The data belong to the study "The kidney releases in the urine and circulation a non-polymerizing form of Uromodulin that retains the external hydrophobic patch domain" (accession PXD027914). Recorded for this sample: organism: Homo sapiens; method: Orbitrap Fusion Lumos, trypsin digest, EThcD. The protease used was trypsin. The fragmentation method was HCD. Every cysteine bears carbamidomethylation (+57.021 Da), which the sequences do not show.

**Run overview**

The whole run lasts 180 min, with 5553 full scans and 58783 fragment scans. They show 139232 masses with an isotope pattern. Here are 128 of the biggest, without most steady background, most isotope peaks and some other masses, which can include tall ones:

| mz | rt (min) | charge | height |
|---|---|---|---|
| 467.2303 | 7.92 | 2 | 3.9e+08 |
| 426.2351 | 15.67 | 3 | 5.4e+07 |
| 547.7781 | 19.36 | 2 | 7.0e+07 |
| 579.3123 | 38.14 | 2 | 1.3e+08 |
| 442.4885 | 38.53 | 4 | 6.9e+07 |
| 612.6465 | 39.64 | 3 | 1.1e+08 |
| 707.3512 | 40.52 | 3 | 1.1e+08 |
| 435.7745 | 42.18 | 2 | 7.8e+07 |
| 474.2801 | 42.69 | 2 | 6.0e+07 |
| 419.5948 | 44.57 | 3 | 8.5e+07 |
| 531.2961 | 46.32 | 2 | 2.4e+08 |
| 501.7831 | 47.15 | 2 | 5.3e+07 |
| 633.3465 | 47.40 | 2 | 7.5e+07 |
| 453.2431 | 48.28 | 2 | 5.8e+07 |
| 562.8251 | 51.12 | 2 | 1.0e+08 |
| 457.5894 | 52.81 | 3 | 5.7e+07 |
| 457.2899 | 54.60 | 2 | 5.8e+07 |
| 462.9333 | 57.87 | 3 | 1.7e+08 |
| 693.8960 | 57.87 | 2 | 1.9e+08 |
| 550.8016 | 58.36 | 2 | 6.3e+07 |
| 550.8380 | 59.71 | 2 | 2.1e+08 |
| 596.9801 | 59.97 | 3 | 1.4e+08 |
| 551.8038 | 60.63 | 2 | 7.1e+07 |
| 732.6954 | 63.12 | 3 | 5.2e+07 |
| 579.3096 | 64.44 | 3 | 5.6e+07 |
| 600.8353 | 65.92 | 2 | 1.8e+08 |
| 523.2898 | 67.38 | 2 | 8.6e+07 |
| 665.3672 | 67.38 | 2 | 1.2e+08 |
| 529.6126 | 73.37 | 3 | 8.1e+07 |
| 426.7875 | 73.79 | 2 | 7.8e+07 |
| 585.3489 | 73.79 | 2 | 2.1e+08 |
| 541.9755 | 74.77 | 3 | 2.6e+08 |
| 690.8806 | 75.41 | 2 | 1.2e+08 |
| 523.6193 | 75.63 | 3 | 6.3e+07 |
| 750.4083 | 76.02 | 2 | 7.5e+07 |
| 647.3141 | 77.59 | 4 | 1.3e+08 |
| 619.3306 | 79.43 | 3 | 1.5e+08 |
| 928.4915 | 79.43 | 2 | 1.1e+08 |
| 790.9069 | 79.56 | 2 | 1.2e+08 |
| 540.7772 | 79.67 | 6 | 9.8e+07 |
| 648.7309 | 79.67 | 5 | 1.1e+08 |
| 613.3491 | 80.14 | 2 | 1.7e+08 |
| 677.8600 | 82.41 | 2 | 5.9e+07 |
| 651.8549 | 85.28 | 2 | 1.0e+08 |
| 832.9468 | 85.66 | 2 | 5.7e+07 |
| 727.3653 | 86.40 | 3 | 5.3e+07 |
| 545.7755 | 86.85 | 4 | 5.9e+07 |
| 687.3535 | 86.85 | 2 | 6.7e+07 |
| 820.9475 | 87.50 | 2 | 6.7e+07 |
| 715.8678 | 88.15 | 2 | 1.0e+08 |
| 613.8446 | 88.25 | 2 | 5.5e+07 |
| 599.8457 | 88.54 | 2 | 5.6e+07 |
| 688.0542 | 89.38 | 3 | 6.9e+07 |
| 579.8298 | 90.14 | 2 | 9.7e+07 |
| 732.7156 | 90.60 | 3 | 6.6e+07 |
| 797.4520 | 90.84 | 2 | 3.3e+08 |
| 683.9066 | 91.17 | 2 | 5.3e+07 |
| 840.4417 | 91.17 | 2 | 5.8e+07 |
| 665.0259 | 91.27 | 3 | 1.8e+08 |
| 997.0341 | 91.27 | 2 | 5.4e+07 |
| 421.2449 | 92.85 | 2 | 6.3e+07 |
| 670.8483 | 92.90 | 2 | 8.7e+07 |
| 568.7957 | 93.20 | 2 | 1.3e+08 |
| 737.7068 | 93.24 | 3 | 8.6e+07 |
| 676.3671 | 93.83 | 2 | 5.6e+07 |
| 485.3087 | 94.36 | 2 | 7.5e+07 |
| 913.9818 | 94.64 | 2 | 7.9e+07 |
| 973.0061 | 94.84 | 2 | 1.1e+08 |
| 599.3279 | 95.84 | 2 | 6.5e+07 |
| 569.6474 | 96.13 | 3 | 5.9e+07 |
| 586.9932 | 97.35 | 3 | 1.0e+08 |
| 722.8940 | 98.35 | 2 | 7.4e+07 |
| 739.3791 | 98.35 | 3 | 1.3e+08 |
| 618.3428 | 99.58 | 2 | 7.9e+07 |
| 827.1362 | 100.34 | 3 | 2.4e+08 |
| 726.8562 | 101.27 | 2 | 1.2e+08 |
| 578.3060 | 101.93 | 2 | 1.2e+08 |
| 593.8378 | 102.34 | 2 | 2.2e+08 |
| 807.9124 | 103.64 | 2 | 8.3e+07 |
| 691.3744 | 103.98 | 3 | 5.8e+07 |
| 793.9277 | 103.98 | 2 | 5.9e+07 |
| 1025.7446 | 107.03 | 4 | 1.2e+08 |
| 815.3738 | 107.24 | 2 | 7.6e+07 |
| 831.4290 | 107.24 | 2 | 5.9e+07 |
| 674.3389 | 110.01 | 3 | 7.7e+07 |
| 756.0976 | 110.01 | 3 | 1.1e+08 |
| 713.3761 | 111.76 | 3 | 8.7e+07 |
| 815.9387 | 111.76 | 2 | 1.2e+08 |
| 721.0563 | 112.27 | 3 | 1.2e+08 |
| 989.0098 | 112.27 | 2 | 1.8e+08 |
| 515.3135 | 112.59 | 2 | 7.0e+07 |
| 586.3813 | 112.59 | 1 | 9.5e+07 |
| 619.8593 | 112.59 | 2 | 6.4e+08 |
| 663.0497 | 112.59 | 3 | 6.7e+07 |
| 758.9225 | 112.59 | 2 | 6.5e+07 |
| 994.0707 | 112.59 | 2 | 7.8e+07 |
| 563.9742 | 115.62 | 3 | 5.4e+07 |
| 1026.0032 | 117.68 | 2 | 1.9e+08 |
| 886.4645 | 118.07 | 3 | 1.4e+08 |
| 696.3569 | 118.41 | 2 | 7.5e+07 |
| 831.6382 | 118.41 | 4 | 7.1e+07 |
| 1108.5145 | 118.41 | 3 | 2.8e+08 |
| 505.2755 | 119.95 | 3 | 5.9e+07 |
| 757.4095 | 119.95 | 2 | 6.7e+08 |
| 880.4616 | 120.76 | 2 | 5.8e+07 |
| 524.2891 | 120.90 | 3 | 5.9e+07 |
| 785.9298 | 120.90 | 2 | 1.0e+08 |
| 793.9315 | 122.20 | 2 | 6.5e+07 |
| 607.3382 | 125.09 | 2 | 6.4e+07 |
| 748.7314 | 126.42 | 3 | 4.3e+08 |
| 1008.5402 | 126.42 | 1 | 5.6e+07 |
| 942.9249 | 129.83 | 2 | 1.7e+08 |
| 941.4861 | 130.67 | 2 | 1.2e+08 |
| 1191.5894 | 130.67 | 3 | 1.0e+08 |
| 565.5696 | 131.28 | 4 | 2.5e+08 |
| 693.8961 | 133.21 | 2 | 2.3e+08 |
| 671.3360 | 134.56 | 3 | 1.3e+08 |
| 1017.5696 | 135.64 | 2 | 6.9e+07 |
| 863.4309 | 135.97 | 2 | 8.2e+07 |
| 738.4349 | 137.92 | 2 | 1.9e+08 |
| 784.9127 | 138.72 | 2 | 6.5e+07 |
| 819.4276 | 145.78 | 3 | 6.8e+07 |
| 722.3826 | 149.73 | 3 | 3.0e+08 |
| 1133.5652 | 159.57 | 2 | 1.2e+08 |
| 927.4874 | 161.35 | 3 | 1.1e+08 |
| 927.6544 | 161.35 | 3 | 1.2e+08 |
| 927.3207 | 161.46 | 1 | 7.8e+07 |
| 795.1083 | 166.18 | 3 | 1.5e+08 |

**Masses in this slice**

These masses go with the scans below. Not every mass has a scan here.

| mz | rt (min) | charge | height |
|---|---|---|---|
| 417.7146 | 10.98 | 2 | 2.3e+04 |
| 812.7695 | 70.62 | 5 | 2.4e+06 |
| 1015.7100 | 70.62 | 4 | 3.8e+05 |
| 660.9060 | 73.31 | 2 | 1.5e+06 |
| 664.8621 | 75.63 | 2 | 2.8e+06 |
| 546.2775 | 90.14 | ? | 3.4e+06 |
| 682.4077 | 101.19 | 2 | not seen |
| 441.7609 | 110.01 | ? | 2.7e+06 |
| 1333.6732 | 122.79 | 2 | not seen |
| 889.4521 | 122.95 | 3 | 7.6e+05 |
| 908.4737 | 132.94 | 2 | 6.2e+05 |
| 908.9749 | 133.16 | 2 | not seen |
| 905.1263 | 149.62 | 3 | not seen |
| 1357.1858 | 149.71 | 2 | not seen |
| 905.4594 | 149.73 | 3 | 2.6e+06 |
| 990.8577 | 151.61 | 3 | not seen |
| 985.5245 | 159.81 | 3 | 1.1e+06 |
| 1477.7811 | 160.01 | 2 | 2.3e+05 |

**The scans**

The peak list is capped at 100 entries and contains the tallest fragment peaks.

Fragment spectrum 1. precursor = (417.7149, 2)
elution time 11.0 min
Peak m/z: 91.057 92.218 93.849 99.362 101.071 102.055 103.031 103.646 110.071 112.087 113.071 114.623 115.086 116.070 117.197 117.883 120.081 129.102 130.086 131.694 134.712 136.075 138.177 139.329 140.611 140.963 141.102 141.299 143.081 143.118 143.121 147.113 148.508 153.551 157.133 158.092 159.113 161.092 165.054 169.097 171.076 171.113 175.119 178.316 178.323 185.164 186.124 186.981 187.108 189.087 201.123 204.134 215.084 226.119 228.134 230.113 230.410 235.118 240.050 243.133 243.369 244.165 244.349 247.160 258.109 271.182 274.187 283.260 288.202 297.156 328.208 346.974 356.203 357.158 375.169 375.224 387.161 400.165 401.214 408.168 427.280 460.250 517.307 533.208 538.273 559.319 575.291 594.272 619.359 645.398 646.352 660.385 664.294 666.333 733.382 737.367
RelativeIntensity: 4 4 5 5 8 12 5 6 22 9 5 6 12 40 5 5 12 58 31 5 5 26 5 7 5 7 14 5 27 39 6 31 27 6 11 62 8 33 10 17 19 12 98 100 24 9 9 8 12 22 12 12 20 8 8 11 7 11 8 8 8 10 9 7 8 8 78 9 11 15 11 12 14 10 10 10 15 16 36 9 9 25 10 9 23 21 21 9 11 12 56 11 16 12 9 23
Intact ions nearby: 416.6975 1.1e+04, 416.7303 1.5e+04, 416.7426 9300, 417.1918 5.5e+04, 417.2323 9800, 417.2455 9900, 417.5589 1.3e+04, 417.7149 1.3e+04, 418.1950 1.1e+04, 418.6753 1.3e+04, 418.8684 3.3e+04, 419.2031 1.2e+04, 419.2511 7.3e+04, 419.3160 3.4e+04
Peak labels: 175.12 (y1) | 401.21 (y3) | 538.27 (y4) | 666.33 (y5) | 737.37 (y6) | 169.10 (b2) | 297.16 (b3) | 158.09 (y1-NH3) | 141.10 (a2) | 101.07 (imm. Q) | 102.06 (imm. E) | 110.07 (imm. H) | 112.09 (imm. R-NH3)
Proposed sequence: PAQHPER - fairly high

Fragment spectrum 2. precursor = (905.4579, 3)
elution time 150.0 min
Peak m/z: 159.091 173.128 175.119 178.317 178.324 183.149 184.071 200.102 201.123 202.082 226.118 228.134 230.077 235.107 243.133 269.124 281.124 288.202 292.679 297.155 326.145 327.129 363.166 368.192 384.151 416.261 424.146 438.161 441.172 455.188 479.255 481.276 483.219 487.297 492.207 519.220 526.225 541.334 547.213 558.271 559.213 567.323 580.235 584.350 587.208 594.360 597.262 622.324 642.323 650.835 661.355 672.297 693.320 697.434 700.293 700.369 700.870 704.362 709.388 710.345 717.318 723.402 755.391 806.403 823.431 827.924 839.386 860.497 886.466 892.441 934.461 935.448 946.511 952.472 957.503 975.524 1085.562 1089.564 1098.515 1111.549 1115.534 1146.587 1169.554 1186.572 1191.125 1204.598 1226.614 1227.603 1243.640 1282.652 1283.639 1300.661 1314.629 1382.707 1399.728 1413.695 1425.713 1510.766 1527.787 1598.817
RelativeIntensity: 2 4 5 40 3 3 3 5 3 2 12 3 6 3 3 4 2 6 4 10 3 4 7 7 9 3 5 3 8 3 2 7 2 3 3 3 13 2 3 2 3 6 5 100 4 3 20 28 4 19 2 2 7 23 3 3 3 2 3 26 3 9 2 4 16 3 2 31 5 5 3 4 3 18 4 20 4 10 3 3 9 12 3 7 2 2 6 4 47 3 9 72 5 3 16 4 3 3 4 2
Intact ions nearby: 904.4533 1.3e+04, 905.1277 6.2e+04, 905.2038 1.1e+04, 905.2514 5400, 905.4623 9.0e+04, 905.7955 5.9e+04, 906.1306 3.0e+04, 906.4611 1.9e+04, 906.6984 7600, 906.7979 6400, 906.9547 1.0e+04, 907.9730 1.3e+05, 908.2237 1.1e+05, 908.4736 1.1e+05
Peak labels: 175.12 (y1) | 288.20 (y2) | 416.26 (y3) | 487.30 (y4) | 584.35 (y5) | 292.68 (y5^2) | 697.43 (y6) | 860.50 (y7) | 975.52 (y8) | 1089.56 (y9) | 1146.59 (y10) | 1243.64 (y11) | 622.32 (y11^2) | 1300.66 (y12) | 650.84 (y12^2) | 1399.73 (y13) | 700.37 (y13^2) | 1527.79 (y14) | 1598.82 (y15) | 230.08 (b2) | 327.13 (b3) | 455.19 (b4) | 526.23 (b5) | 597.26 (b6) | 710.35 (b7) | 823.43 (b8) | 952.47 (b9) | 1115.53 (b10) | 1186.57 (b11) | 1314.63 (b12) | 1413.70 (b13) | 567.32 (y5-NH3) | 1226.61 (y11-NH3) | 1282.65 (y12-H2O) | 1283.64 (y12-NH3) | 642.32 (y12-NH3^2) | 1382.71 (y13-NH3) | 1510.77 (y14-NH3) | 755.39 (y14-H2O^2) | 1085.56 (y20-H2O^2) | 438.16 (b4-NH3) | 580.24 (b6-NH3) | 693.32 (b7-NH3) | 806.40 (b8-NH3) | 934.46 (b9-H2O) | 935.45 (b9-NH3) | 1098.52 (b10-NH3) | 1169.55 (b11-NH3) | 202.08 (a2) | 200.10 (int. QA) | 226.12 (int. PQ) | 228.13 (int. QV) | 235.11 (int. YA) | 243.13 (int. LE) | 269.12 (int. PGN) | 297.16 (int. PQA) | 326.15 (int. GPGN) | 363.17 (int. YAQ) | 368.19 (int. PQAA) | 384.15 (int. PGND) | 481.28 (int. PQAAL) | 492.21 (int. EYAQ) | 547.21 (int. PGNDY) | 594.36 (int. PQAALL) | 700.87 (y13^2 iso1)
Proposed sequence: NDPQAALLEYAQVGPGNDYLPAQLR selected as M+1 - high

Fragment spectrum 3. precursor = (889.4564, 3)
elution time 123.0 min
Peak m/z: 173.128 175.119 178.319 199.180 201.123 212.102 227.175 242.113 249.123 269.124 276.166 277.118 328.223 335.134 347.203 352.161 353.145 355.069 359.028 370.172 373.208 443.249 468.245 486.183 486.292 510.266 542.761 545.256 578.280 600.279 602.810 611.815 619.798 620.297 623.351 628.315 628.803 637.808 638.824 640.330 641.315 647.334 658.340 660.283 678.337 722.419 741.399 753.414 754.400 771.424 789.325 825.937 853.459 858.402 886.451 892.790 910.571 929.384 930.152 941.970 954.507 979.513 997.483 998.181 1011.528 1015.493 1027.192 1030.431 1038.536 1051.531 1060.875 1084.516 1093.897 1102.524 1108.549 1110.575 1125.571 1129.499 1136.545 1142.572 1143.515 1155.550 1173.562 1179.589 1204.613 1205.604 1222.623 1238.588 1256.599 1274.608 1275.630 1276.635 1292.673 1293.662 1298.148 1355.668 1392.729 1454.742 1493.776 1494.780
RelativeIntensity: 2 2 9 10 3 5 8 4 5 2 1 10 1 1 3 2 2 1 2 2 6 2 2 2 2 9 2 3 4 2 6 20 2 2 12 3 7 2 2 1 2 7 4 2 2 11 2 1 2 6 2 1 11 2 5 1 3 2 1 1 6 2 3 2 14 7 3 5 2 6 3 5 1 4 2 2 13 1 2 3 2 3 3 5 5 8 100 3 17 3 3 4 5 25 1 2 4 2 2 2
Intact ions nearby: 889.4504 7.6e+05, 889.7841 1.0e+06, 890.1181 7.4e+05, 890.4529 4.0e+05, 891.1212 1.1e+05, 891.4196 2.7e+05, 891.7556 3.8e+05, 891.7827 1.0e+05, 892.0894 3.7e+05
Peak labels: 175.12 (y1) | 276.17 (y2) | 347.20 (y3) | 510.27 (y4) | 623.35 (y5) | 722.42 (y6) | 853.46 (y7) | 954.51 (y8) | 1011.53 (y9) | 1125.57 (y10) | 1222.62 (y11) | 611.82 (y11^2) | 1293.66 (y12) | 647.33 (y12^2) | 1392.73 (y13) | 1493.78 (y14) | 227.18 (b2) | 328.22 (b3) | 443.25 (b4) | 658.34 (b6) | 771.42 (b7) | 886.45 (b8) | 1015.49 (b9) | 1102.52 (b10) | 1173.56 (b11) | 1274.61 (b12) | 1108.55 (y10-NH3) | 1204.61 (y11-H2O) | 1205.60 (y11-NH3) | 602.81 (y11-H2O^2) | 1276.64 (y12-NH3) | 638.82 (y12-NH3^2) | 640.33 (b6-H2O) | 641.32 (b6-NH3) | 753.41 (b7-H2O) | 754.40 (b7-NH3) | 997.48 (b9-H2O) | 1084.52 (b10-H2O) | 1155.55 (b11-H2O) | 1256.60 (b12-H2O) | 1355.67 (b13-H2O) | 199.18 (a2) | 173.13 (int. TV-CO) | 201.12 (int. TV) | 212.10 (int. PN) | 269.12 (int. PNG) | 370.17 (int. PNGT) | 600.28 (int. PNGTMV) | 1494.78 (y14 iso1)
Proposed sequence: ILTDTNLDESATVAPNGTMVIYATR - fairly high

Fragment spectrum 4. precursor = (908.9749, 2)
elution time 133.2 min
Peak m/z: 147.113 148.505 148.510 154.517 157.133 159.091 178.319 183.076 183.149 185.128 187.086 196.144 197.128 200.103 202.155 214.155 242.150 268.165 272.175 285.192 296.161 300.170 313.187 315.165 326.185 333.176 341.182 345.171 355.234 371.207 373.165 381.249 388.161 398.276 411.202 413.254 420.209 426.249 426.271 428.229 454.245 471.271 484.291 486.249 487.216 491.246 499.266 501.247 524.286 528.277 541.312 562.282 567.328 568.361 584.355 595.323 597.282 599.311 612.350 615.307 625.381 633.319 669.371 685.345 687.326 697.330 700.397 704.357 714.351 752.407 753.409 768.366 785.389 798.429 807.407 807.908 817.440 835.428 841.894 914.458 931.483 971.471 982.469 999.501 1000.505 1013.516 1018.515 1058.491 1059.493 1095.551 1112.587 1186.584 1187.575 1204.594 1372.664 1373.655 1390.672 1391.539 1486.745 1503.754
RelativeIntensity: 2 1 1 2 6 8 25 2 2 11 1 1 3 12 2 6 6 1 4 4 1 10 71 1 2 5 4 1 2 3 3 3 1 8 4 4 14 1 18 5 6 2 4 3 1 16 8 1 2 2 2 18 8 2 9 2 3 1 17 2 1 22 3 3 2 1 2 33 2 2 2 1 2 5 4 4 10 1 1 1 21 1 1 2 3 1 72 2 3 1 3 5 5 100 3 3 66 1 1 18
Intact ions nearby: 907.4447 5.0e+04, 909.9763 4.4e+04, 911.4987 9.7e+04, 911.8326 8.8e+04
Peak labels: 147.11 (y1) | 333.18 (y3) | 420.21 (y4) | 491.25 (y5) | 562.28 (y6) | 633.32 (y7) | 704.36 (y8) | 817.44 (y9) | 931.48 (y10) | 1018.52 (y11) | 1204.59 (y12) | 1390.67 (y13) | 1503.75 (y14) | 185.13 (b2) | 313.19 (b3) | 426.27 (b4) | 612.35 (b5) | 798.43 (b6) | 999.50 (b8) | 1112.59 (b9) | 315.17 (y3-H2O) | 615.31 (y7-H2O) | 687.33 (y8-NH3) | 914.46 (y10-NH3) | 1000.51 (y11-H2O) | 501.25 (y11-NH3^2) | 1186.58 (y12-H2O) | 1187.58 (y12-NH3) | 1372.66 (y13-H2O) | 1373.66 (y13-NH3) | 807.41 (y15-H2O^2) | 296.16 (b3-NH3) | 595.32 (b5-NH3) | 982.47 (b8-NH3) | 1095.55 (b9-NH3) | 157.13 (a2) | 285.19 (a3) | 398.28 (a4) | 584.36 (a5) | 200.10 (int. AQ) | 214.16 (int. QL-CO) | 242.15 (int. QL) | 272.18 (int. LW-CO) | 300.17 (int. LW) | 345.17 (int. WW-CO) | 373.17 (int. WW) | 388.16 (int. WSN) | 428.23 (int. QLW) | 486.25 (int. LWW) | 499.27 (int. AQLW) | 159.09 (imm. W) | 807.91 (y15-H2O^2 iso1)
Proposed sequence: LAQLWWSNIAAAASGEK selected as M+1 - high

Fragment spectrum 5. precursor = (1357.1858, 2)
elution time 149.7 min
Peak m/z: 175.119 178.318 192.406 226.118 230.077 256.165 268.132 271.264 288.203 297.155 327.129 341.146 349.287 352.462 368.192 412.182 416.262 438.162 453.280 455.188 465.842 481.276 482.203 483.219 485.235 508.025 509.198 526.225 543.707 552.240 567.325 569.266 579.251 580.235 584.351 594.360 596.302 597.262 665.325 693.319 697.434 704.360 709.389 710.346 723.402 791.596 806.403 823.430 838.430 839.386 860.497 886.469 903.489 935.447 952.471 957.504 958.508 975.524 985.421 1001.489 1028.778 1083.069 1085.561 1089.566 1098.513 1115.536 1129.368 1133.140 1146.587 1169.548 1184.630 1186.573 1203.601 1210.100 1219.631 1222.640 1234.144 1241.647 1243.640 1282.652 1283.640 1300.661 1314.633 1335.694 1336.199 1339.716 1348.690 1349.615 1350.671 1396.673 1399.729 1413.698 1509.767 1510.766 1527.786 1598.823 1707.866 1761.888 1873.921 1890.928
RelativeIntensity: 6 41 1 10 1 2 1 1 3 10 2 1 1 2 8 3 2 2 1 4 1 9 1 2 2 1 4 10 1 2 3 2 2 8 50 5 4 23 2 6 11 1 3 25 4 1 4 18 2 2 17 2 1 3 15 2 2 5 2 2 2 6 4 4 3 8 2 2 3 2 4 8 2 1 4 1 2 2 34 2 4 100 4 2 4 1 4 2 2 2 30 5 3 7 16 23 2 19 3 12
Peak labels: 175.12 (y1) | 288.20 (y2) | 416.26 (y3) | 584.35 (y5) | 697.43 (y6) | 860.50 (y7) | 975.52 (y8) | 1089.57 (y9) | 1146.59 (y10) | 1243.64 (y11) | 1300.66 (y12) | 1399.73 (y13) | 1527.79 (y14) | 1598.82 (y15) | 1761.89 (y16) | 1890.93 (y17) | 230.08 (b2) | 327.13 (b3) | 455.19 (b4) | 526.23 (b5) | 597.26 (b6) | 710.35 (b7) | 823.43 (b8) | 952.47 (b9) | 1115.54 (b10) | 1186.57 (b11) | 1314.63 (b12) | 1413.70 (b13) | 567.33 (y5-NH3) | 1282.65 (y12-H2O) | 1283.64 (y12-NH3) | 1509.77 (y14-H2O) | 1510.77 (y14-NH3) | 1873.92 (y17-NH3) | 1085.56 (y20-H2O^2) | 438.16 (b4-NH3) | 509.20 (b5-NH3) | 579.25 (b6-H2O) | 580.24 (b6-NH3) | 693.32 (b7-NH3) | 806.40 (b8-NH3) | 935.45 (b9-NH3) | 1098.51 (b10-NH3) | 1169.55 (b11-NH3) | 1396.67 (b13-NH3) | 569.27 (a6) | 226.12 (int. PQ) | 256.17 (int. AAL) | 297.16 (int. PQA) | 341.15 (int. DPQ) | 368.19 (int. PQAA) | 412.18 (int. DPQA) | 481.28 (int. PQAAL) | 594.36 (int. PQAALL)
Proposed sequence: NDPQAALLEYAQVGPGNDYLPAQLR - high

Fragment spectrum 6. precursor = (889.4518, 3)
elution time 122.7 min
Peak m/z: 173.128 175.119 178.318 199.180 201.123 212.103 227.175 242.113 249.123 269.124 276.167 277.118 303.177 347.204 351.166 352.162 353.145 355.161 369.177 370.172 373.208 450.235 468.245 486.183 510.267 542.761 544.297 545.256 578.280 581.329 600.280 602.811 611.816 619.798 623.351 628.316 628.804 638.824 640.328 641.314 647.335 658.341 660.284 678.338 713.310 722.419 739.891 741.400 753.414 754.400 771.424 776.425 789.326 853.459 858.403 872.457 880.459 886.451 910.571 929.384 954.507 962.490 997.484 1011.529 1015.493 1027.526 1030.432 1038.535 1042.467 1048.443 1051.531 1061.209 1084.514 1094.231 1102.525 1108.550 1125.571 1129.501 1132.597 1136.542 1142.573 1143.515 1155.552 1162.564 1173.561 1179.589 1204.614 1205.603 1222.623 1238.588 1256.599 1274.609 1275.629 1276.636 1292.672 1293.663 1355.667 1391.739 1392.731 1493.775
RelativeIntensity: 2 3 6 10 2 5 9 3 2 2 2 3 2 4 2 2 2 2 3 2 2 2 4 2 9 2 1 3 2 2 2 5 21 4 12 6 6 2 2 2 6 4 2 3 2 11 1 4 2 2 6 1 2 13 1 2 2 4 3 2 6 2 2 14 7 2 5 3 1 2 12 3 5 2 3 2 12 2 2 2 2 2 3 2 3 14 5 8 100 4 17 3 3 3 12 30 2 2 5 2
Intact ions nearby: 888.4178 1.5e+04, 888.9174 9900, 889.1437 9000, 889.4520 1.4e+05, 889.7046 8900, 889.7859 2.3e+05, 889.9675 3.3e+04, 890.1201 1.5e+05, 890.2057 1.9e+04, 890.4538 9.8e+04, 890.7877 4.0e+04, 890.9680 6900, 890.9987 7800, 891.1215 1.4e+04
The same precursor as scan 3 and at about the same time. The peaks in common include that scan's y9, y10, y11, y11^2, y12, y12^2, y13 and y14.
Peak labels: 175.12 (y1) | 276.17 (y2) | 347.20 (y3) | 510.27 (y4) | 623.35 (y5) | 722.42 (y6) | 853.46 (y7) | 954.51 (y8) | 1011.53 (y9) | 1125.57 (y10) | 1222.62 (y11) | 611.82 (y11^2) | 1293.66 (y12) | 647.34 (y12^2) | 1392.73 (y13) | 1493.78 (y14) | 227.18 (b2) | 544.30 (b5) | 658.34 (b6) | 771.42 (b7) | 886.45 (b8) | 1015.49 (b9) | 1102.53 (b10) | 1173.56 (b11) | 1274.61 (b12) | 303.18 (y5-H2O^2) | 1108.55 (y10-NH3) | 1204.61 (y11-H2O) | 1205.60 (y11-NH3) | 602.81 (y11-H2O^2) | 1276.64 (y12-NH3) | 638.82 (y12-NH3^2) | 640.33 (b6-H2O) | 641.31 (b6-NH3) | 753.41 (b7-H2O) | 754.40 (b7-NH3) | 997.48 (b9-H2O) | 1084.51 (b10-H2O) | 1155.55 (b11-H2O) | 1256.60 (b12-H2O) | 1355.67 (b13-H2O) | 199.18 (a2) | 173.13 (int. TV-CO) | 201.12 (int. TV) | 212.10 (int. PN) | 269.12 (int. PNG) | 370.17 (int. PNGT) | 600.28 (int. PNGTMV)
Proposed sequence: ILTDTNLDESATVAPNGTMVIYATR - high
Probable second peptide in the scan: EGLSVLQYFISTHGAR, charge 2, m/z 889.47; its peaks: 628.32 (y6) | 741.40 (y7) | 1051.53 (y9) | 1179.59 (y10) | 1292.67 (y11) | 1391.74 (y12)

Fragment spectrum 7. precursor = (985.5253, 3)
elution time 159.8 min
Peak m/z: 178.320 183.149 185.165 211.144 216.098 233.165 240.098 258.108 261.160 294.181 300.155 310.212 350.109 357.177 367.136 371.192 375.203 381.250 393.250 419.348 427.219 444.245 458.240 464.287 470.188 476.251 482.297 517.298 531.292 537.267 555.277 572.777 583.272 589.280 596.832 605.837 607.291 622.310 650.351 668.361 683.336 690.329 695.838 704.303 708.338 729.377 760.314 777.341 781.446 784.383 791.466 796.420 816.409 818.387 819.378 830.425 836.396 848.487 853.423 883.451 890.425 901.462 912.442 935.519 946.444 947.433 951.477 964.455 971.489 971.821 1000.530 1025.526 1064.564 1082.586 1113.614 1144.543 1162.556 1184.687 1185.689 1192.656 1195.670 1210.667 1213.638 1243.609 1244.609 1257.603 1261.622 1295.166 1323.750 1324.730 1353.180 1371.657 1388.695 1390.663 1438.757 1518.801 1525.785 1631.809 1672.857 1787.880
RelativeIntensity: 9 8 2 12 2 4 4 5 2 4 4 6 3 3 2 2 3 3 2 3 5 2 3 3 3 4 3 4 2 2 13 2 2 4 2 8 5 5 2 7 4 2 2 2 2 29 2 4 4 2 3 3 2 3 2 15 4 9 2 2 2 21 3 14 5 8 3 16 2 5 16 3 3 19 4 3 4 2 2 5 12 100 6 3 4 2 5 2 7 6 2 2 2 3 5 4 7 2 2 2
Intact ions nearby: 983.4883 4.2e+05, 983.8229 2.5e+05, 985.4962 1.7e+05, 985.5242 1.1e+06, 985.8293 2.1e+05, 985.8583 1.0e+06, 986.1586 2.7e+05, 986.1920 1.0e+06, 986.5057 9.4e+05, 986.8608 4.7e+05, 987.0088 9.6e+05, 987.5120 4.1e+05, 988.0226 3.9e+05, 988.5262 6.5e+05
Peak labels: 517.30 (y4) | 729.38 (y6) | 830.43 (y7) | 901.46 (y8) | 1000.53 (y9) | 1113.61 (y10) | 1210.67 (y11) | 605.84 (y11^2) | 1323.75 (y12) | 261.16 (b2) | 375.20 (b3) | 476.25 (b4) | 607.29 (b5) | 708.34 (b6) | 836.40 (b7) | 964.46 (b8) | 1162.56 (b10) | 1261.62 (b11) | 1390.66 (b12) | 1631.81 (b14) | 883.45 (y8-H2O) | 1192.66 (y11-H2O) | 596.83 (y11-H2O^2) | 458.24 (b4-H2O) | 589.28 (b5-H2O) | 690.33 (b6-H2O) | 818.39 (b7-H2O) | 819.38 (b7-NH3) | 946.44 (b8-H2O) | 947.43 (b8-NH3) | 1144.54 (b10-H2O) | 1243.61 (b11-H2O) | 1244.61 (b11-NH3) | 233.17 (a2) | 183.15 (int. IP-CO) | 211.14 (int. IP) | 216.10 (int. NT) | 240.10 (int. EQ-H2O) | 258.11 (int. EQ) | 310.21 (int. PLV) | 357.18 (int. VEQ) | 371.19 (int. EQL) | 381.25 (int. PLVA) | 427.22 (int. PTVE) | 470.19 (int. PDQE) | 482.30 (int. PLVAT) | 555.28 (int. PTVEQ) | 583.27 (int. PDQEL) | 668.36 (int. PTVEQL)
Proposed sequence: FINTMTQQPTVEQLIPLVATPDQELK - high
Probable second peptide in the scan: AIDFSNELFSGPTSLVFK, charge 2, m/z 986.51; its peaks: 294.18 (y2) | 300.16 (b3) | 393.25 (y3) | 777.34 (b7) | 791.47 (y7) | 848.49 (y8) | 890.43 (b8) | 935.52 (y9) | 1082.59 (y10) | 1195.67 (y11) | 1438.76 (y13) | 1525.79 (y14) | 1672.86 (y15) | 1787.88 (y16)

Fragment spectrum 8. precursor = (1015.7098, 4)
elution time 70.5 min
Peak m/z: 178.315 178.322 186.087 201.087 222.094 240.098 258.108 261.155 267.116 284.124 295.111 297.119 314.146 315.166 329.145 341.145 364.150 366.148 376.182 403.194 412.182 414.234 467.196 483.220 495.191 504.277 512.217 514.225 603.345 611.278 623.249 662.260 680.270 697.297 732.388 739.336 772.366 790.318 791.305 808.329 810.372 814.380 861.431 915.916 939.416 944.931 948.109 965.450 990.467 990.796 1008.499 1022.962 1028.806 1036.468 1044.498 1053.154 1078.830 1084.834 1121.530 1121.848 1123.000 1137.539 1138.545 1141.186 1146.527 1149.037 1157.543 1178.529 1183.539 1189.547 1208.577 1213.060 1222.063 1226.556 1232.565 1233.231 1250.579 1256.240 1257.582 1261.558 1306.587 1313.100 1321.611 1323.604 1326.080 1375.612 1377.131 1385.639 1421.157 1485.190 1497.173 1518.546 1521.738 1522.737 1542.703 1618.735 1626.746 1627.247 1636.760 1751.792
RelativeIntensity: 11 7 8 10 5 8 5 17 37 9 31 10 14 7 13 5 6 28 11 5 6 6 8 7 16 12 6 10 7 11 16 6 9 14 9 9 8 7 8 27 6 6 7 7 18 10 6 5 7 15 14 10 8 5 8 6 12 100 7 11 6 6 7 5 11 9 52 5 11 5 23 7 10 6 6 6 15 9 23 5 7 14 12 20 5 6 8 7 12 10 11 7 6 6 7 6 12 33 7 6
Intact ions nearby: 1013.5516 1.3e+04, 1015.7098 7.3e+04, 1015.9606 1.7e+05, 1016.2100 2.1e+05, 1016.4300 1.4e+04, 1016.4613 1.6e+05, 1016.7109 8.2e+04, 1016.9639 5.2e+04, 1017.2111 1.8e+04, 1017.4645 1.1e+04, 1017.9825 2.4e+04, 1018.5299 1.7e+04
Peak labels: 261.16 (y2) | 376.18 (y3) | 504.28 (y4) | 603.35 (y5) | 732.39 (y6) | 861.43 (y7) | 1008.50 (y8) | 1137.54 (y9) | 1208.58 (y10) | 1323.60 (y11) | 1521.74 (y13) | 1636.76 (y14) | 1751.79 (y15) | 944.93 (y16^2) | 1044.50 (y18^2) | 1157.54 (y20^2) | 1222.06 (y21^2) | 1257.58 (y22^2) | 1321.61 (y23^2) | 1385.64 (y24^2) | 1421.16 (y25^2) | 1485.19 (y27^2) | 990.47 (y27^3) | 1542.70 (y28^2) | 1028.81 (y28^3) | 1626.75 (y30^2) | 1084.83 (y30^3) | 1146.53 (y32^3) | 295.11 (b2) | 366.15 (b3) | 495.19 (b4) | 623.25 (b5) | 680.27 (b6) | 808.33 (b7) | 1306.59 (y11-NH3) | 810.37 (y14-NH3^2) | 1149.04 (y20-NH3^2) | 1213.06 (y21-H2O^2) | 1313.10 (y23-NH3^2) | 1377.13 (y24-NH3^2) | 662.26 (b6-H2O) | 790.32 (b7-H2O) | 791.31 (b7-NH3) | 267.12 (a2) | 467.20 (a4) | 186.09 (int. QG) | 201.09 (int. AE) | 240.10 (int. EQ-H2O) | 258.11 (int. EQ) | 284.12 (int. PAD) | 314.15 (int. QGQ) | 329.15 (int. AEQ) | 341.15 (int. PADG) | 364.15 (int. YAE) | 412.18 (int. QPAD) | 483.22 (int. PADGAA) | 990.80 (y27^3 iso1) | 1138.55 (y9 iso1) | 1522.74 (y13 iso1) | 1627.25 (y30^2 iso1)
Proposed sequence: MYAEQGQPADGAAQQAEPEAKHDDVVDAEFEEVKDNK - high

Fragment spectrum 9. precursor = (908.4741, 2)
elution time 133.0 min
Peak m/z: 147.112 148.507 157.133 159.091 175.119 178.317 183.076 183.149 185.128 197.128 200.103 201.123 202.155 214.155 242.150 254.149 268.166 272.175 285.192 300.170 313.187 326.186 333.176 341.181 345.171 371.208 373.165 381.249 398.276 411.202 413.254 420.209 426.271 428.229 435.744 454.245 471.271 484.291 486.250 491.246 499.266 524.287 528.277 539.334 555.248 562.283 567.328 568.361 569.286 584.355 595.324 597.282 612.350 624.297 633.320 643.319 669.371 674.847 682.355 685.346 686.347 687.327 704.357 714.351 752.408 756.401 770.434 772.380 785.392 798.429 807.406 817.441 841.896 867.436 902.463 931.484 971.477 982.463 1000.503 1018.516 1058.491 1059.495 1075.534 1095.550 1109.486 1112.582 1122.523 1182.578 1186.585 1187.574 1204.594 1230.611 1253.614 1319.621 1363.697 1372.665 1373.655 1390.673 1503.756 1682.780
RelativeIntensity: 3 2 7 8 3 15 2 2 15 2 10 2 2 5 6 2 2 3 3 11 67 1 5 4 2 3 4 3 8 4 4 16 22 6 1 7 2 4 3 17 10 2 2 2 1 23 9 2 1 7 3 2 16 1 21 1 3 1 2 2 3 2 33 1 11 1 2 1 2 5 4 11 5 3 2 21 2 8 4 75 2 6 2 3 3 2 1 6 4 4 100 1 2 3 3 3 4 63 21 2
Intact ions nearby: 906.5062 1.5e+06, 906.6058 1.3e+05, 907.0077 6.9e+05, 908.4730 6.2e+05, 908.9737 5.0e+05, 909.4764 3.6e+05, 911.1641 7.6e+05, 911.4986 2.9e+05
Peak labels: 147.11 (y1) | 333.18 (y3) | 420.21 (y4) | 491.25 (y5) | 562.28 (y6) | 633.32 (y7) | 704.36 (y8) | 817.44 (y9) | 931.48 (y10) | 1018.52 (y11) | 1204.59 (y12) | 1390.67 (y13) | 1503.76 (y14) | 185.13 (b2) | 313.19 (b3) | 426.27 (b4) | 612.35 (b5) | 798.43 (b6) | 1112.58 (b9) | 686.35 (y8-H2O) | 687.33 (y8-NH3) | 1000.50 (y11-H2O) | 1186.59 (y12-H2O) | 1187.57 (y12-NH3) | 1372.67 (y13-H2O) | 1373.66 (y13-NH3) | 807.41 (y15-H2O^2) | 595.32 (b5-NH3) | 157.13 (a2) | 285.19 (a3) | 398.28 (a4) | 584.36 (a5) | 770.43 (a6) | 200.10 (int. AQ) | 214.16 (int. QL-CO) | 242.15 (int. QL) | 272.18 (int. LW-CO) | 300.17 (int. LW) | 345.17 (int. WW-CO) | 373.17 (int. WW) | 428.23 (int. QLW) | 486.25 (int. LWW) | 499.27 (int. AQLW) | 159.09 (imm. W)
Proposed sequence: LAQLWWSNIAAAASGEK - high

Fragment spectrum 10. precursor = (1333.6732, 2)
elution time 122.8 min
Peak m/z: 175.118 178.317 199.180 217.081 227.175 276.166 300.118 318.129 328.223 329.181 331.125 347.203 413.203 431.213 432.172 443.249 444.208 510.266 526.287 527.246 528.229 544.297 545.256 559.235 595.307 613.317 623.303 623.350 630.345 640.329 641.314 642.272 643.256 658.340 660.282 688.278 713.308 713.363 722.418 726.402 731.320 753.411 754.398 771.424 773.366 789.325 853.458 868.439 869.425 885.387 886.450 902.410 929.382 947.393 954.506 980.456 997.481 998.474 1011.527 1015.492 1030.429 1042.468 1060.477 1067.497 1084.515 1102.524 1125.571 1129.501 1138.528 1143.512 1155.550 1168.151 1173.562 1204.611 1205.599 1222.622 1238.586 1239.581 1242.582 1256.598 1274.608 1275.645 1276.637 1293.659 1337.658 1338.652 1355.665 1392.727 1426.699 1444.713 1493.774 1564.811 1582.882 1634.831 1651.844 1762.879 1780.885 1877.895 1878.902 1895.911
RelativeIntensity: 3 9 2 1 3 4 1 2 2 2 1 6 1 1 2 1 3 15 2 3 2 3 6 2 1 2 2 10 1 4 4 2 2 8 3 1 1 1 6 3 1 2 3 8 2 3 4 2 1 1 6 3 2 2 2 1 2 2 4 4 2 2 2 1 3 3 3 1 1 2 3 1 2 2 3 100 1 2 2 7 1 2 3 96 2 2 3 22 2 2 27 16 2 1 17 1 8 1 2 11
Same neutral mass as scan 6, at another charge and at about the same time. The peaks in common include that scan's y7, y8, y9, y10, y11, y12, y13 and y14.
Peak labels: 175.12 (y1) | 276.17 (y2) | 347.20 (y3) | 510.27 (y4) | 623.35 (y5) | 722.42 (y6) | 853.46 (y7) | 954.51 (y8) | 1011.53 (y9) | 1125.57 (y10) | 1222.62 (y11) | 1293.66 (y12) | 1392.73 (y13) | 1493.77 (y14) | 1564.81 (y15) | 1651.84 (y16) | 1780.89 (y17) | 1895.91 (y18) | 227.18 (b2) | 328.22 (b3) | 443.25 (b4) | 544.30 (b5) | 658.34 (b6) | 771.42 (b7) | 886.45 (b8) | 1015.49 (b9) | 1102.52 (b10) | 1173.56 (b11) | 1274.61 (b12) | 1444.71 (b14) | 1204.61 (y11-H2O) | 1205.60 (y11-NH3) | 1275.65 (y12-H2O) | 1276.64 (y12-NH3) | 1634.83 (y16-NH3) | 1762.88 (y17-H2O) | 1877.90 (y18-H2O) | 1878.90 (y18-NH3) | 526.29 (b5-H2O) | 640.33 (b6-H2O) | 641.31 (b6-NH3) | 753.41 (b7-H2O) | 754.40 (b7-NH3) | 868.44 (b8-H2O) | 869.43 (b8-NH3) | 997.48 (b9-H2O) | 998.47 (b9-NH3) | 1084.52 (b10-H2O) | 1155.55 (b11-H2O) | 1256.60 (b12-H2O) | 1355.67 (b13-H2O) | 1426.70 (b14-H2O) | 199.18 (a2) | 630.35 (a6) | 217.08 (int. TD) | 300.12 (int. TDT-H2O) | 318.13 (int. TDT) | 329.18 (int. TNL) | 331.13 (int. DTN) | 431.21 (int. LTDT) | 432.17 (int. TDTN) | 444.21 (int. DTNL)
Proposed sequence: ILTDTNLDESATVAPNGTMVIYATR - high

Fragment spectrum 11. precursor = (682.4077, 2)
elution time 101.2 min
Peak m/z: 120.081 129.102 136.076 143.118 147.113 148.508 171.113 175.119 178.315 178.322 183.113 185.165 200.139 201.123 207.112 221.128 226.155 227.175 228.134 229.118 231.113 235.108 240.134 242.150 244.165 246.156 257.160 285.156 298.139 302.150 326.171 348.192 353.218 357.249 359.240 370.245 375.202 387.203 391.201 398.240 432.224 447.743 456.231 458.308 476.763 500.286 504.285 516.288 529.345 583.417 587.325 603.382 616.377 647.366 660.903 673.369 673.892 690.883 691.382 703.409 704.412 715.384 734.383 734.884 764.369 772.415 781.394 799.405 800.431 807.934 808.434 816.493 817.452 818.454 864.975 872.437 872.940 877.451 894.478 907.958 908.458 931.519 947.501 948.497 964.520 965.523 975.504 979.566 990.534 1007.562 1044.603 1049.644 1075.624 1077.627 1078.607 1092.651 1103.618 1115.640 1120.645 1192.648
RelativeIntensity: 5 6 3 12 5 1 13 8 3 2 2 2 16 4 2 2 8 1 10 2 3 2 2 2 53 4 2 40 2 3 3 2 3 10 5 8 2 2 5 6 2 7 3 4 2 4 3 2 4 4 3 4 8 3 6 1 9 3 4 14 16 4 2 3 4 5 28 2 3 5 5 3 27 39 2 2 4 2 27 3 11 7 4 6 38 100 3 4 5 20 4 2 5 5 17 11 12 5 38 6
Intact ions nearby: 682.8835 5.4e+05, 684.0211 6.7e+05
Peak labels: no ion series assigned
Proposed sequence: no peptide assigned

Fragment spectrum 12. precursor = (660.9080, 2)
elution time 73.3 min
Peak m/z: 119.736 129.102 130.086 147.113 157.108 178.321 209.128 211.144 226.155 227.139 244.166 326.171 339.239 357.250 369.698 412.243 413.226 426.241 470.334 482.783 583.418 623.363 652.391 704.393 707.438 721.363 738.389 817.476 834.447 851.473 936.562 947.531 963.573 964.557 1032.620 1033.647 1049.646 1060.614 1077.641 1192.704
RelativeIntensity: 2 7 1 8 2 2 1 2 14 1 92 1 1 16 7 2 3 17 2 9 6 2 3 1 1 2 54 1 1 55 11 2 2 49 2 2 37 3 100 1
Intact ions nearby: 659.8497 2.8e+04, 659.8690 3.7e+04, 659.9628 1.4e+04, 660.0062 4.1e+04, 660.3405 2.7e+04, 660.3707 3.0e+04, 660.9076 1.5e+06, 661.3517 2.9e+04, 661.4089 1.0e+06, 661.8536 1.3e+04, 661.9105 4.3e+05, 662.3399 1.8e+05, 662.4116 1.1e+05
Peak labels: 147.11 (y1) | 244.17 (y2) | 357.25 (y3) | 470.33 (y4) | 583.42 (y5) | 413.23 (b4) | 623.36 (b6) | 738.39 (b7) | 369.70 (b7^2) | 851.47 (b8) | 426.24 (b8^2) | 964.56 (b9) | 482.78 (b9^2) | 1077.64 (b10) | 129.10 (y1-H2O) | 130.09 (y1-NH3) | 226.16 (y2-H2O) | 227.14 (y2-NH3) | 339.24 (y3-H2O) | 721.36 (b7-NH3) | 834.45 (b8-NH3) | 947.53 (b9-NH3) | 1060.61 (b10-NH3) | 936.56 (a9) | 1049.65 (a10) | 652.39 (parent-NH3^2) | 211.14 (int. PL) | 326.17 (int. PLD)
Proposed sequence: RQGAPLDIILPK - fairly high

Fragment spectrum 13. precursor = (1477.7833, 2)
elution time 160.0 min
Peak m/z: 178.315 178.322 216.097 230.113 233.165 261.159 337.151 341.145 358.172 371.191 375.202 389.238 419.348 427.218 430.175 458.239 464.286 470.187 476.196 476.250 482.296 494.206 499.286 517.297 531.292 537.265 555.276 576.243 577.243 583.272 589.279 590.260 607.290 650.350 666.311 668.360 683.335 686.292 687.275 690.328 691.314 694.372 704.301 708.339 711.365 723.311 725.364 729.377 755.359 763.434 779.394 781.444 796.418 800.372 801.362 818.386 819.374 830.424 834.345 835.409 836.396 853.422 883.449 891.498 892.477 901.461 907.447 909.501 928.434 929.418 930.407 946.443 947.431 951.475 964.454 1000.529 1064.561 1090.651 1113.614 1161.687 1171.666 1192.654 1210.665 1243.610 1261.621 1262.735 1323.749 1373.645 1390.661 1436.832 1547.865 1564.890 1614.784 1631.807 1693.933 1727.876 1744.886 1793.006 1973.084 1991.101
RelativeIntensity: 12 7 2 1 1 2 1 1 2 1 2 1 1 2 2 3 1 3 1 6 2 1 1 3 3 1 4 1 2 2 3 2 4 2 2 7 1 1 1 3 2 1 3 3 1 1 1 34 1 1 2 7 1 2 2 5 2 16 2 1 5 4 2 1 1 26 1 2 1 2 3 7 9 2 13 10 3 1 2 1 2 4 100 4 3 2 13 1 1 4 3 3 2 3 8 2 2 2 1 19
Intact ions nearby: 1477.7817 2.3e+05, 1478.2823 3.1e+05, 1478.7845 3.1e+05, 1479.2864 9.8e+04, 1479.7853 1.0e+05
The same neutral mass as scan 7, at another charge and at about the same time. Recurring here: scan 7's y4, y6, y7, y8, y9, y10, y11 and y12.
Peak labels: 389.24 (y3) | 517.30 (y4) | 729.38 (y6) | 830.42 (y7) | 901.46 (y8) | 1000.53 (y9) | 1113.61 (y10) | 1210.67 (y11) | 1323.75 (y12) | 1436.83 (y13) | 1564.89 (y14) | 1693.93 (y15) | 1793.01 (y16) | 1991.10 (y18) | 261.16 (b2) | 375.20 (b3) | 476.25 (b4) | 607.29 (b5) | 708.34 (b6) | 836.40 (b7) | 964.45 (b8) | 1261.62 (b11) | 1390.66 (b12) | 1631.81 (b14) | 1744.89 (b15) | 499.29 (y4-H2O) | 711.37 (y6-H2O) | 883.45 (y8-H2O) | 1192.65 (y11-H2O) | 1547.87 (y14-NH3) | 1973.08 (y18-H2O) | 358.17 (b3-NH3) | 458.24 (b4-H2O) | 589.28 (b5-H2O) | 590.26 (b5-NH3) | 690.33 (b6-H2O) | 691.31 (b6-NH3) | 818.39 (b7-H2O) | 819.37 (b7-NH3) | 946.44 (b8-H2O) | 947.43 (b8-NH3) | 1243.61 (b11-H2O) | 1373.65 (b12-NH3) | 1614.78 (b14-NH3) | 1727.88 (b15-NH3) | 233.17 (a2) | 216.10 (int. NT) | 230.11 (int. TQ) | 341.15 (int. PDQ) | 371.19 (int. EQL) | 427.22 (int. PTVE) | 470.19 (int. PDQE) | 482.30 (int. PLVAT) | 555.28 (int. PTVEQ) | 583.27 (int. PDQEL) | 668.36 (int. PTVEQL)
Proposed sequence: FINTMTQQPTVEQLIPLVATPDQELK - high

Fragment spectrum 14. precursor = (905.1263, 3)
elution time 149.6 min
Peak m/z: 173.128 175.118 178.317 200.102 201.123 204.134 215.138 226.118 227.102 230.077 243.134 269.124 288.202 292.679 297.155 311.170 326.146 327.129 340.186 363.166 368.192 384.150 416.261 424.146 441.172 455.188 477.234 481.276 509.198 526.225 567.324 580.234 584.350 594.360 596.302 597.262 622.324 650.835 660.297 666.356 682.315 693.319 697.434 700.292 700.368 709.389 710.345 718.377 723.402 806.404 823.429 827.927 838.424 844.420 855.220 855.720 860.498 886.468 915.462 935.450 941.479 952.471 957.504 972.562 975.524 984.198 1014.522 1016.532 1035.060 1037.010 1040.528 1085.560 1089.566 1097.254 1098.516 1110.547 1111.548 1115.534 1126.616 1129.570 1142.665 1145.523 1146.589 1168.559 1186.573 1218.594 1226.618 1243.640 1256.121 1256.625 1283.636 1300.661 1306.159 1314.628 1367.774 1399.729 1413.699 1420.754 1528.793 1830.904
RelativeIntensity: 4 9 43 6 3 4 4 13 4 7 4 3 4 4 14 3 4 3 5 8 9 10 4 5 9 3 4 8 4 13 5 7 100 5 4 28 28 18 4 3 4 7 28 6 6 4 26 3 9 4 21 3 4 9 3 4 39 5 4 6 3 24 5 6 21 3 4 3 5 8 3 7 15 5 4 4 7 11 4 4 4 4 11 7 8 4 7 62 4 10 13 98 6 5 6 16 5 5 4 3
The same neutral mass as scan 5, at another charge and at about the same time. Recurring here: that scan's y6, y7, y8, y9, y10, y11, y12 and y13.
Peak labels: 175.12 (y1) | 288.20 (y2) | 416.26 (y3) | 584.35 (y5) | 292.68 (y5^2) | 697.43 (y6) | 860.50 (y7) | 975.52 (y8) | 1089.57 (y9) | 1146.59 (y10) | 1243.64 (y11) | 622.32 (y11^2) | 1300.66 (y12) | 650.84 (y12^2) | 1399.73 (y13) | 700.37 (y13^2) | 230.08 (b2) | 327.13 (b3) | 455.19 (b4) | 526.23 (b5) | 597.26 (b6) | 710.35 (b7) | 823.43 (b8) | 952.47 (b9) | 1115.53 (b10) | 1186.57 (b11) | 1314.63 (b12) | 1413.70 (b13) | 567.32 (y5-NH3) | 957.50 (y8-H2O) | 1129.57 (y10-NH3) | 1226.62 (y11-NH3) | 1283.64 (y12-NH3) | 1085.56 (y20-H2O^2) | 509.20 (b5-NH3) | 580.23 (b6-NH3) | 693.32 (b7-NH3) | 806.40 (b8-NH3) | 935.45 (b9-NH3) | 1098.52 (b10-NH3) | 1168.56 (b11-H2O) | 200.10 (int. QA) | 215.14 (int. LE-CO) | 226.12 (int. PQ) | 243.13 (int. LE) | 269.12 (int. PGN) | 297.16 (int. PQA) | 311.17 (int. VGPG) | 326.15 (int. GPGN) | 363.17 (int. YAQ) | 368.19 (int. PQAA) | 384.15 (int. PGND) | 477.23 (int. LEYA) | 481.28 (int. PQAAL) | 594.36 (int. PQAALL) | 660.30 (int. PGNDYL)
Proposed sequence: NDPQAALLEYAQVGPGNDYLPAQLR - high

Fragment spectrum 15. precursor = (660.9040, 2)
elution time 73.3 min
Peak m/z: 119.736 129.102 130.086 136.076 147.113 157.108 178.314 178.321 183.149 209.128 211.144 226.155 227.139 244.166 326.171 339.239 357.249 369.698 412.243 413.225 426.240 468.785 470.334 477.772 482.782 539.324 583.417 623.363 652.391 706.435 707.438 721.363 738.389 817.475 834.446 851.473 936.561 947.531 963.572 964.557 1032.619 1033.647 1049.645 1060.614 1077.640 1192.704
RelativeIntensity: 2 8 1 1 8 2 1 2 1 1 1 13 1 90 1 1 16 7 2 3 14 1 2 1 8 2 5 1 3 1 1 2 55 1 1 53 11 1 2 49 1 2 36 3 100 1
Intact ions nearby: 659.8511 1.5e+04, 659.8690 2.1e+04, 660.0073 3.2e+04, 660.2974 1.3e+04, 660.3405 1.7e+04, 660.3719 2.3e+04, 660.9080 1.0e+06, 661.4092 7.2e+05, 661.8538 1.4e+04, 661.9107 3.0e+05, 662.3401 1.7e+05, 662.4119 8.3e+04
The same precursor as scan 12 and at about the same time. The peaks in common include scan 12's b9, b9^2, b10, y1, y2, y3, y4 and y5.
Peak labels: 147.11 (y1) | 244.17 (y2) | 357.25 (y3) | 470.33 (y4) | 583.42 (y5) | 413.23 (b4) | 623.36 (b6) | 738.39 (b7) | 369.70 (b7^2) | 851.47 (b8) | 426.24 (b8^2) | 964.56 (b9) | 482.78 (b9^2) | 1077.64 (b10) | 539.32 (b10^2) | 129.10 (y1-H2O) | 130.09 (y1-NH3) | 226.16 (y2-H2O) | 227.14 (y2-NH3) | 339.24 (y3-H2O) | 721.36 (b7-NH3) | 834.45 (b8-NH3) | 947.53 (b9-NH3) | 1060.61 (b10-NH3) | 936.56 (a9) | 1049.65 (a10) | 652.39 (parent-NH3^2) | 183.15 (int. PL-CO) | 211.14 (int. PL) | 326.17 (int. PLD)
Proposed sequence: RQGAPLDIILPK - high

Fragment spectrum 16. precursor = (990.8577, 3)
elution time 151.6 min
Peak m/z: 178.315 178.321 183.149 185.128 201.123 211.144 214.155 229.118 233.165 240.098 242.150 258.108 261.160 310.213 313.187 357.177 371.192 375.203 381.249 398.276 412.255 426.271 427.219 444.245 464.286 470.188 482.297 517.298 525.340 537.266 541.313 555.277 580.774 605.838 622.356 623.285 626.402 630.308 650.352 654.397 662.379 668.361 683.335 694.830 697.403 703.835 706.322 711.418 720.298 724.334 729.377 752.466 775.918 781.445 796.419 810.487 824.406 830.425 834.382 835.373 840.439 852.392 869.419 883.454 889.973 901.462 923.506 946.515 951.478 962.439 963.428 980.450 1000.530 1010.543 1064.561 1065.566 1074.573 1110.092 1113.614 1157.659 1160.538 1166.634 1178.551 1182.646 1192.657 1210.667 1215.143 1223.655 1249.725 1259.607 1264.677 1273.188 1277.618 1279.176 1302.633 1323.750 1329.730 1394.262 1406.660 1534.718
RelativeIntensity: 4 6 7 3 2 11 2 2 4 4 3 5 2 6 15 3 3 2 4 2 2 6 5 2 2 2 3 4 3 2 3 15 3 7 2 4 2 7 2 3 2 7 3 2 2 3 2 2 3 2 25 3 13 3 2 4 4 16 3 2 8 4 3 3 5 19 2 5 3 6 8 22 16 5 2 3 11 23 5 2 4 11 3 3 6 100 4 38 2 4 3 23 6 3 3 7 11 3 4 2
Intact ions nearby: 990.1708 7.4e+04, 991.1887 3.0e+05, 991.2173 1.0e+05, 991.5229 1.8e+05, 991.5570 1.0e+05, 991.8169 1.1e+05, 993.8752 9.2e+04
Against scan 7, this peptide measures about 16.00 Da heavier. The peaks in common include scan 7's y6, y7, y8, y9, y10, y11, y11^2 and y12. Moved by the same mass: scan 7's b5 to 623.29, b6 to 724.33, b7 to 852.39, b8 to 980.45, b10 to 1178.55.
Peak labels: 517.30 (y4) | 729.38 (y6) | 830.43 (y7) | 901.46 (y8) | 1000.53 (y9) | 1113.61 (y10) | 1210.67 (y11) | 605.84 (y11^2) | 1323.75 (y12) | 662.38 (y12^2) | 261.16 (b2) | 375.20 (b3) | 623.29 (b5) | 724.33 (b6) | 852.39 (b7) | 980.45 (b8) | 1178.55 (b10) | 1277.62 (b11) | 1406.66 (b12) | 1534.72 (b13) | 883.45 (y8-H2O) | 1192.66 (y11-H2O) | 706.32 (b6-H2O) | 834.38 (b7-H2O) | 835.37 (b7-NH3) | 962.44 (b8-H2O) | 963.43 (b8-NH3) | 1160.54 (b10-H2O) | 1259.61 (b11-H2O) | 233.17 (a2) | 183.15 (int. IP-CO) | 201.12 (int. TV) | 211.14 (int. IP) | 214.16 (int. QL-CO) | 229.12 (int. VE) | 240.10 (int. EQ-H2O) | 242.15 (int. QL) | 258.11 (int. EQ) | 310.21 (int. PLV) | 357.18 (int. VEQ) | 371.19 (int. EQL) | 381.25 (int. PLVA) | 427.22 (int. PTVE) | 470.19 (int. PDQE) | 482.30 (int. PLVAT) | 555.28 (int. PTVEQ) | 668.36 (int. PTVEQL)
Proposed sequence: FINTM[+15.9949]TQQPTVEQLIPLVATPDQELK - high
Probable second peptide in the scan: LAQLVNLAQQLVEPERGNEQLELIPR, charge 3, m/z 990.89; its peaks: 185.13 (b2) | 313.19 (b3) | 426.27 (b4) | 525.34 (b5) | 752.47 (b7)

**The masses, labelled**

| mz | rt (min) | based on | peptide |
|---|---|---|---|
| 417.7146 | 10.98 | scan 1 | PAQHPER |
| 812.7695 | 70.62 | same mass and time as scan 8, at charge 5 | MYAEQGQPADGAAQQAEPEAKHDDVVDAEFEEVKDNK |
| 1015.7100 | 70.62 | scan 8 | MYAEQGQPADGAAQQAEPEAKHDDVVDAEFEEVKDNK |
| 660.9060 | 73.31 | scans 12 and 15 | RQGAPLDIILPK |
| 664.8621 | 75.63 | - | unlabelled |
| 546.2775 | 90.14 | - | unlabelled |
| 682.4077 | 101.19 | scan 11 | unlabelled |
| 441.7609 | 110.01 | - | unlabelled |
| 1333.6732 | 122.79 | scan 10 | ILTDTNLDESATVAPNGTMVIYATR |
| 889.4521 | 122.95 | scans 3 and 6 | ILTDTNLDESATVAPNGTMVIYATR |
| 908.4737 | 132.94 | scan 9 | LAQLWWSNIAAAASGEK |
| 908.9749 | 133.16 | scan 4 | LAQLWWSNIAAAASGEK selected as M+1 |
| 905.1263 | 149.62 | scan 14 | NDPQAALLEYAQVGPGNDYLPAQLR |
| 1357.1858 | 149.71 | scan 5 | NDPQAALLEYAQVGPGNDYLPAQLR |
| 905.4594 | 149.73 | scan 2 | NDPQAALLEYAQVGPGNDYLPAQLR selected as M+1 |
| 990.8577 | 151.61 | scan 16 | FINTM[+15.9949]TQQPTVEQLIPLVATPDQELK |
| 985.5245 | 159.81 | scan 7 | FINTMTQQPTVEQLIPLVATPDQELK |
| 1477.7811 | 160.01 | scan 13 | FINTMTQQPTVEQLIPLVATPDQELK |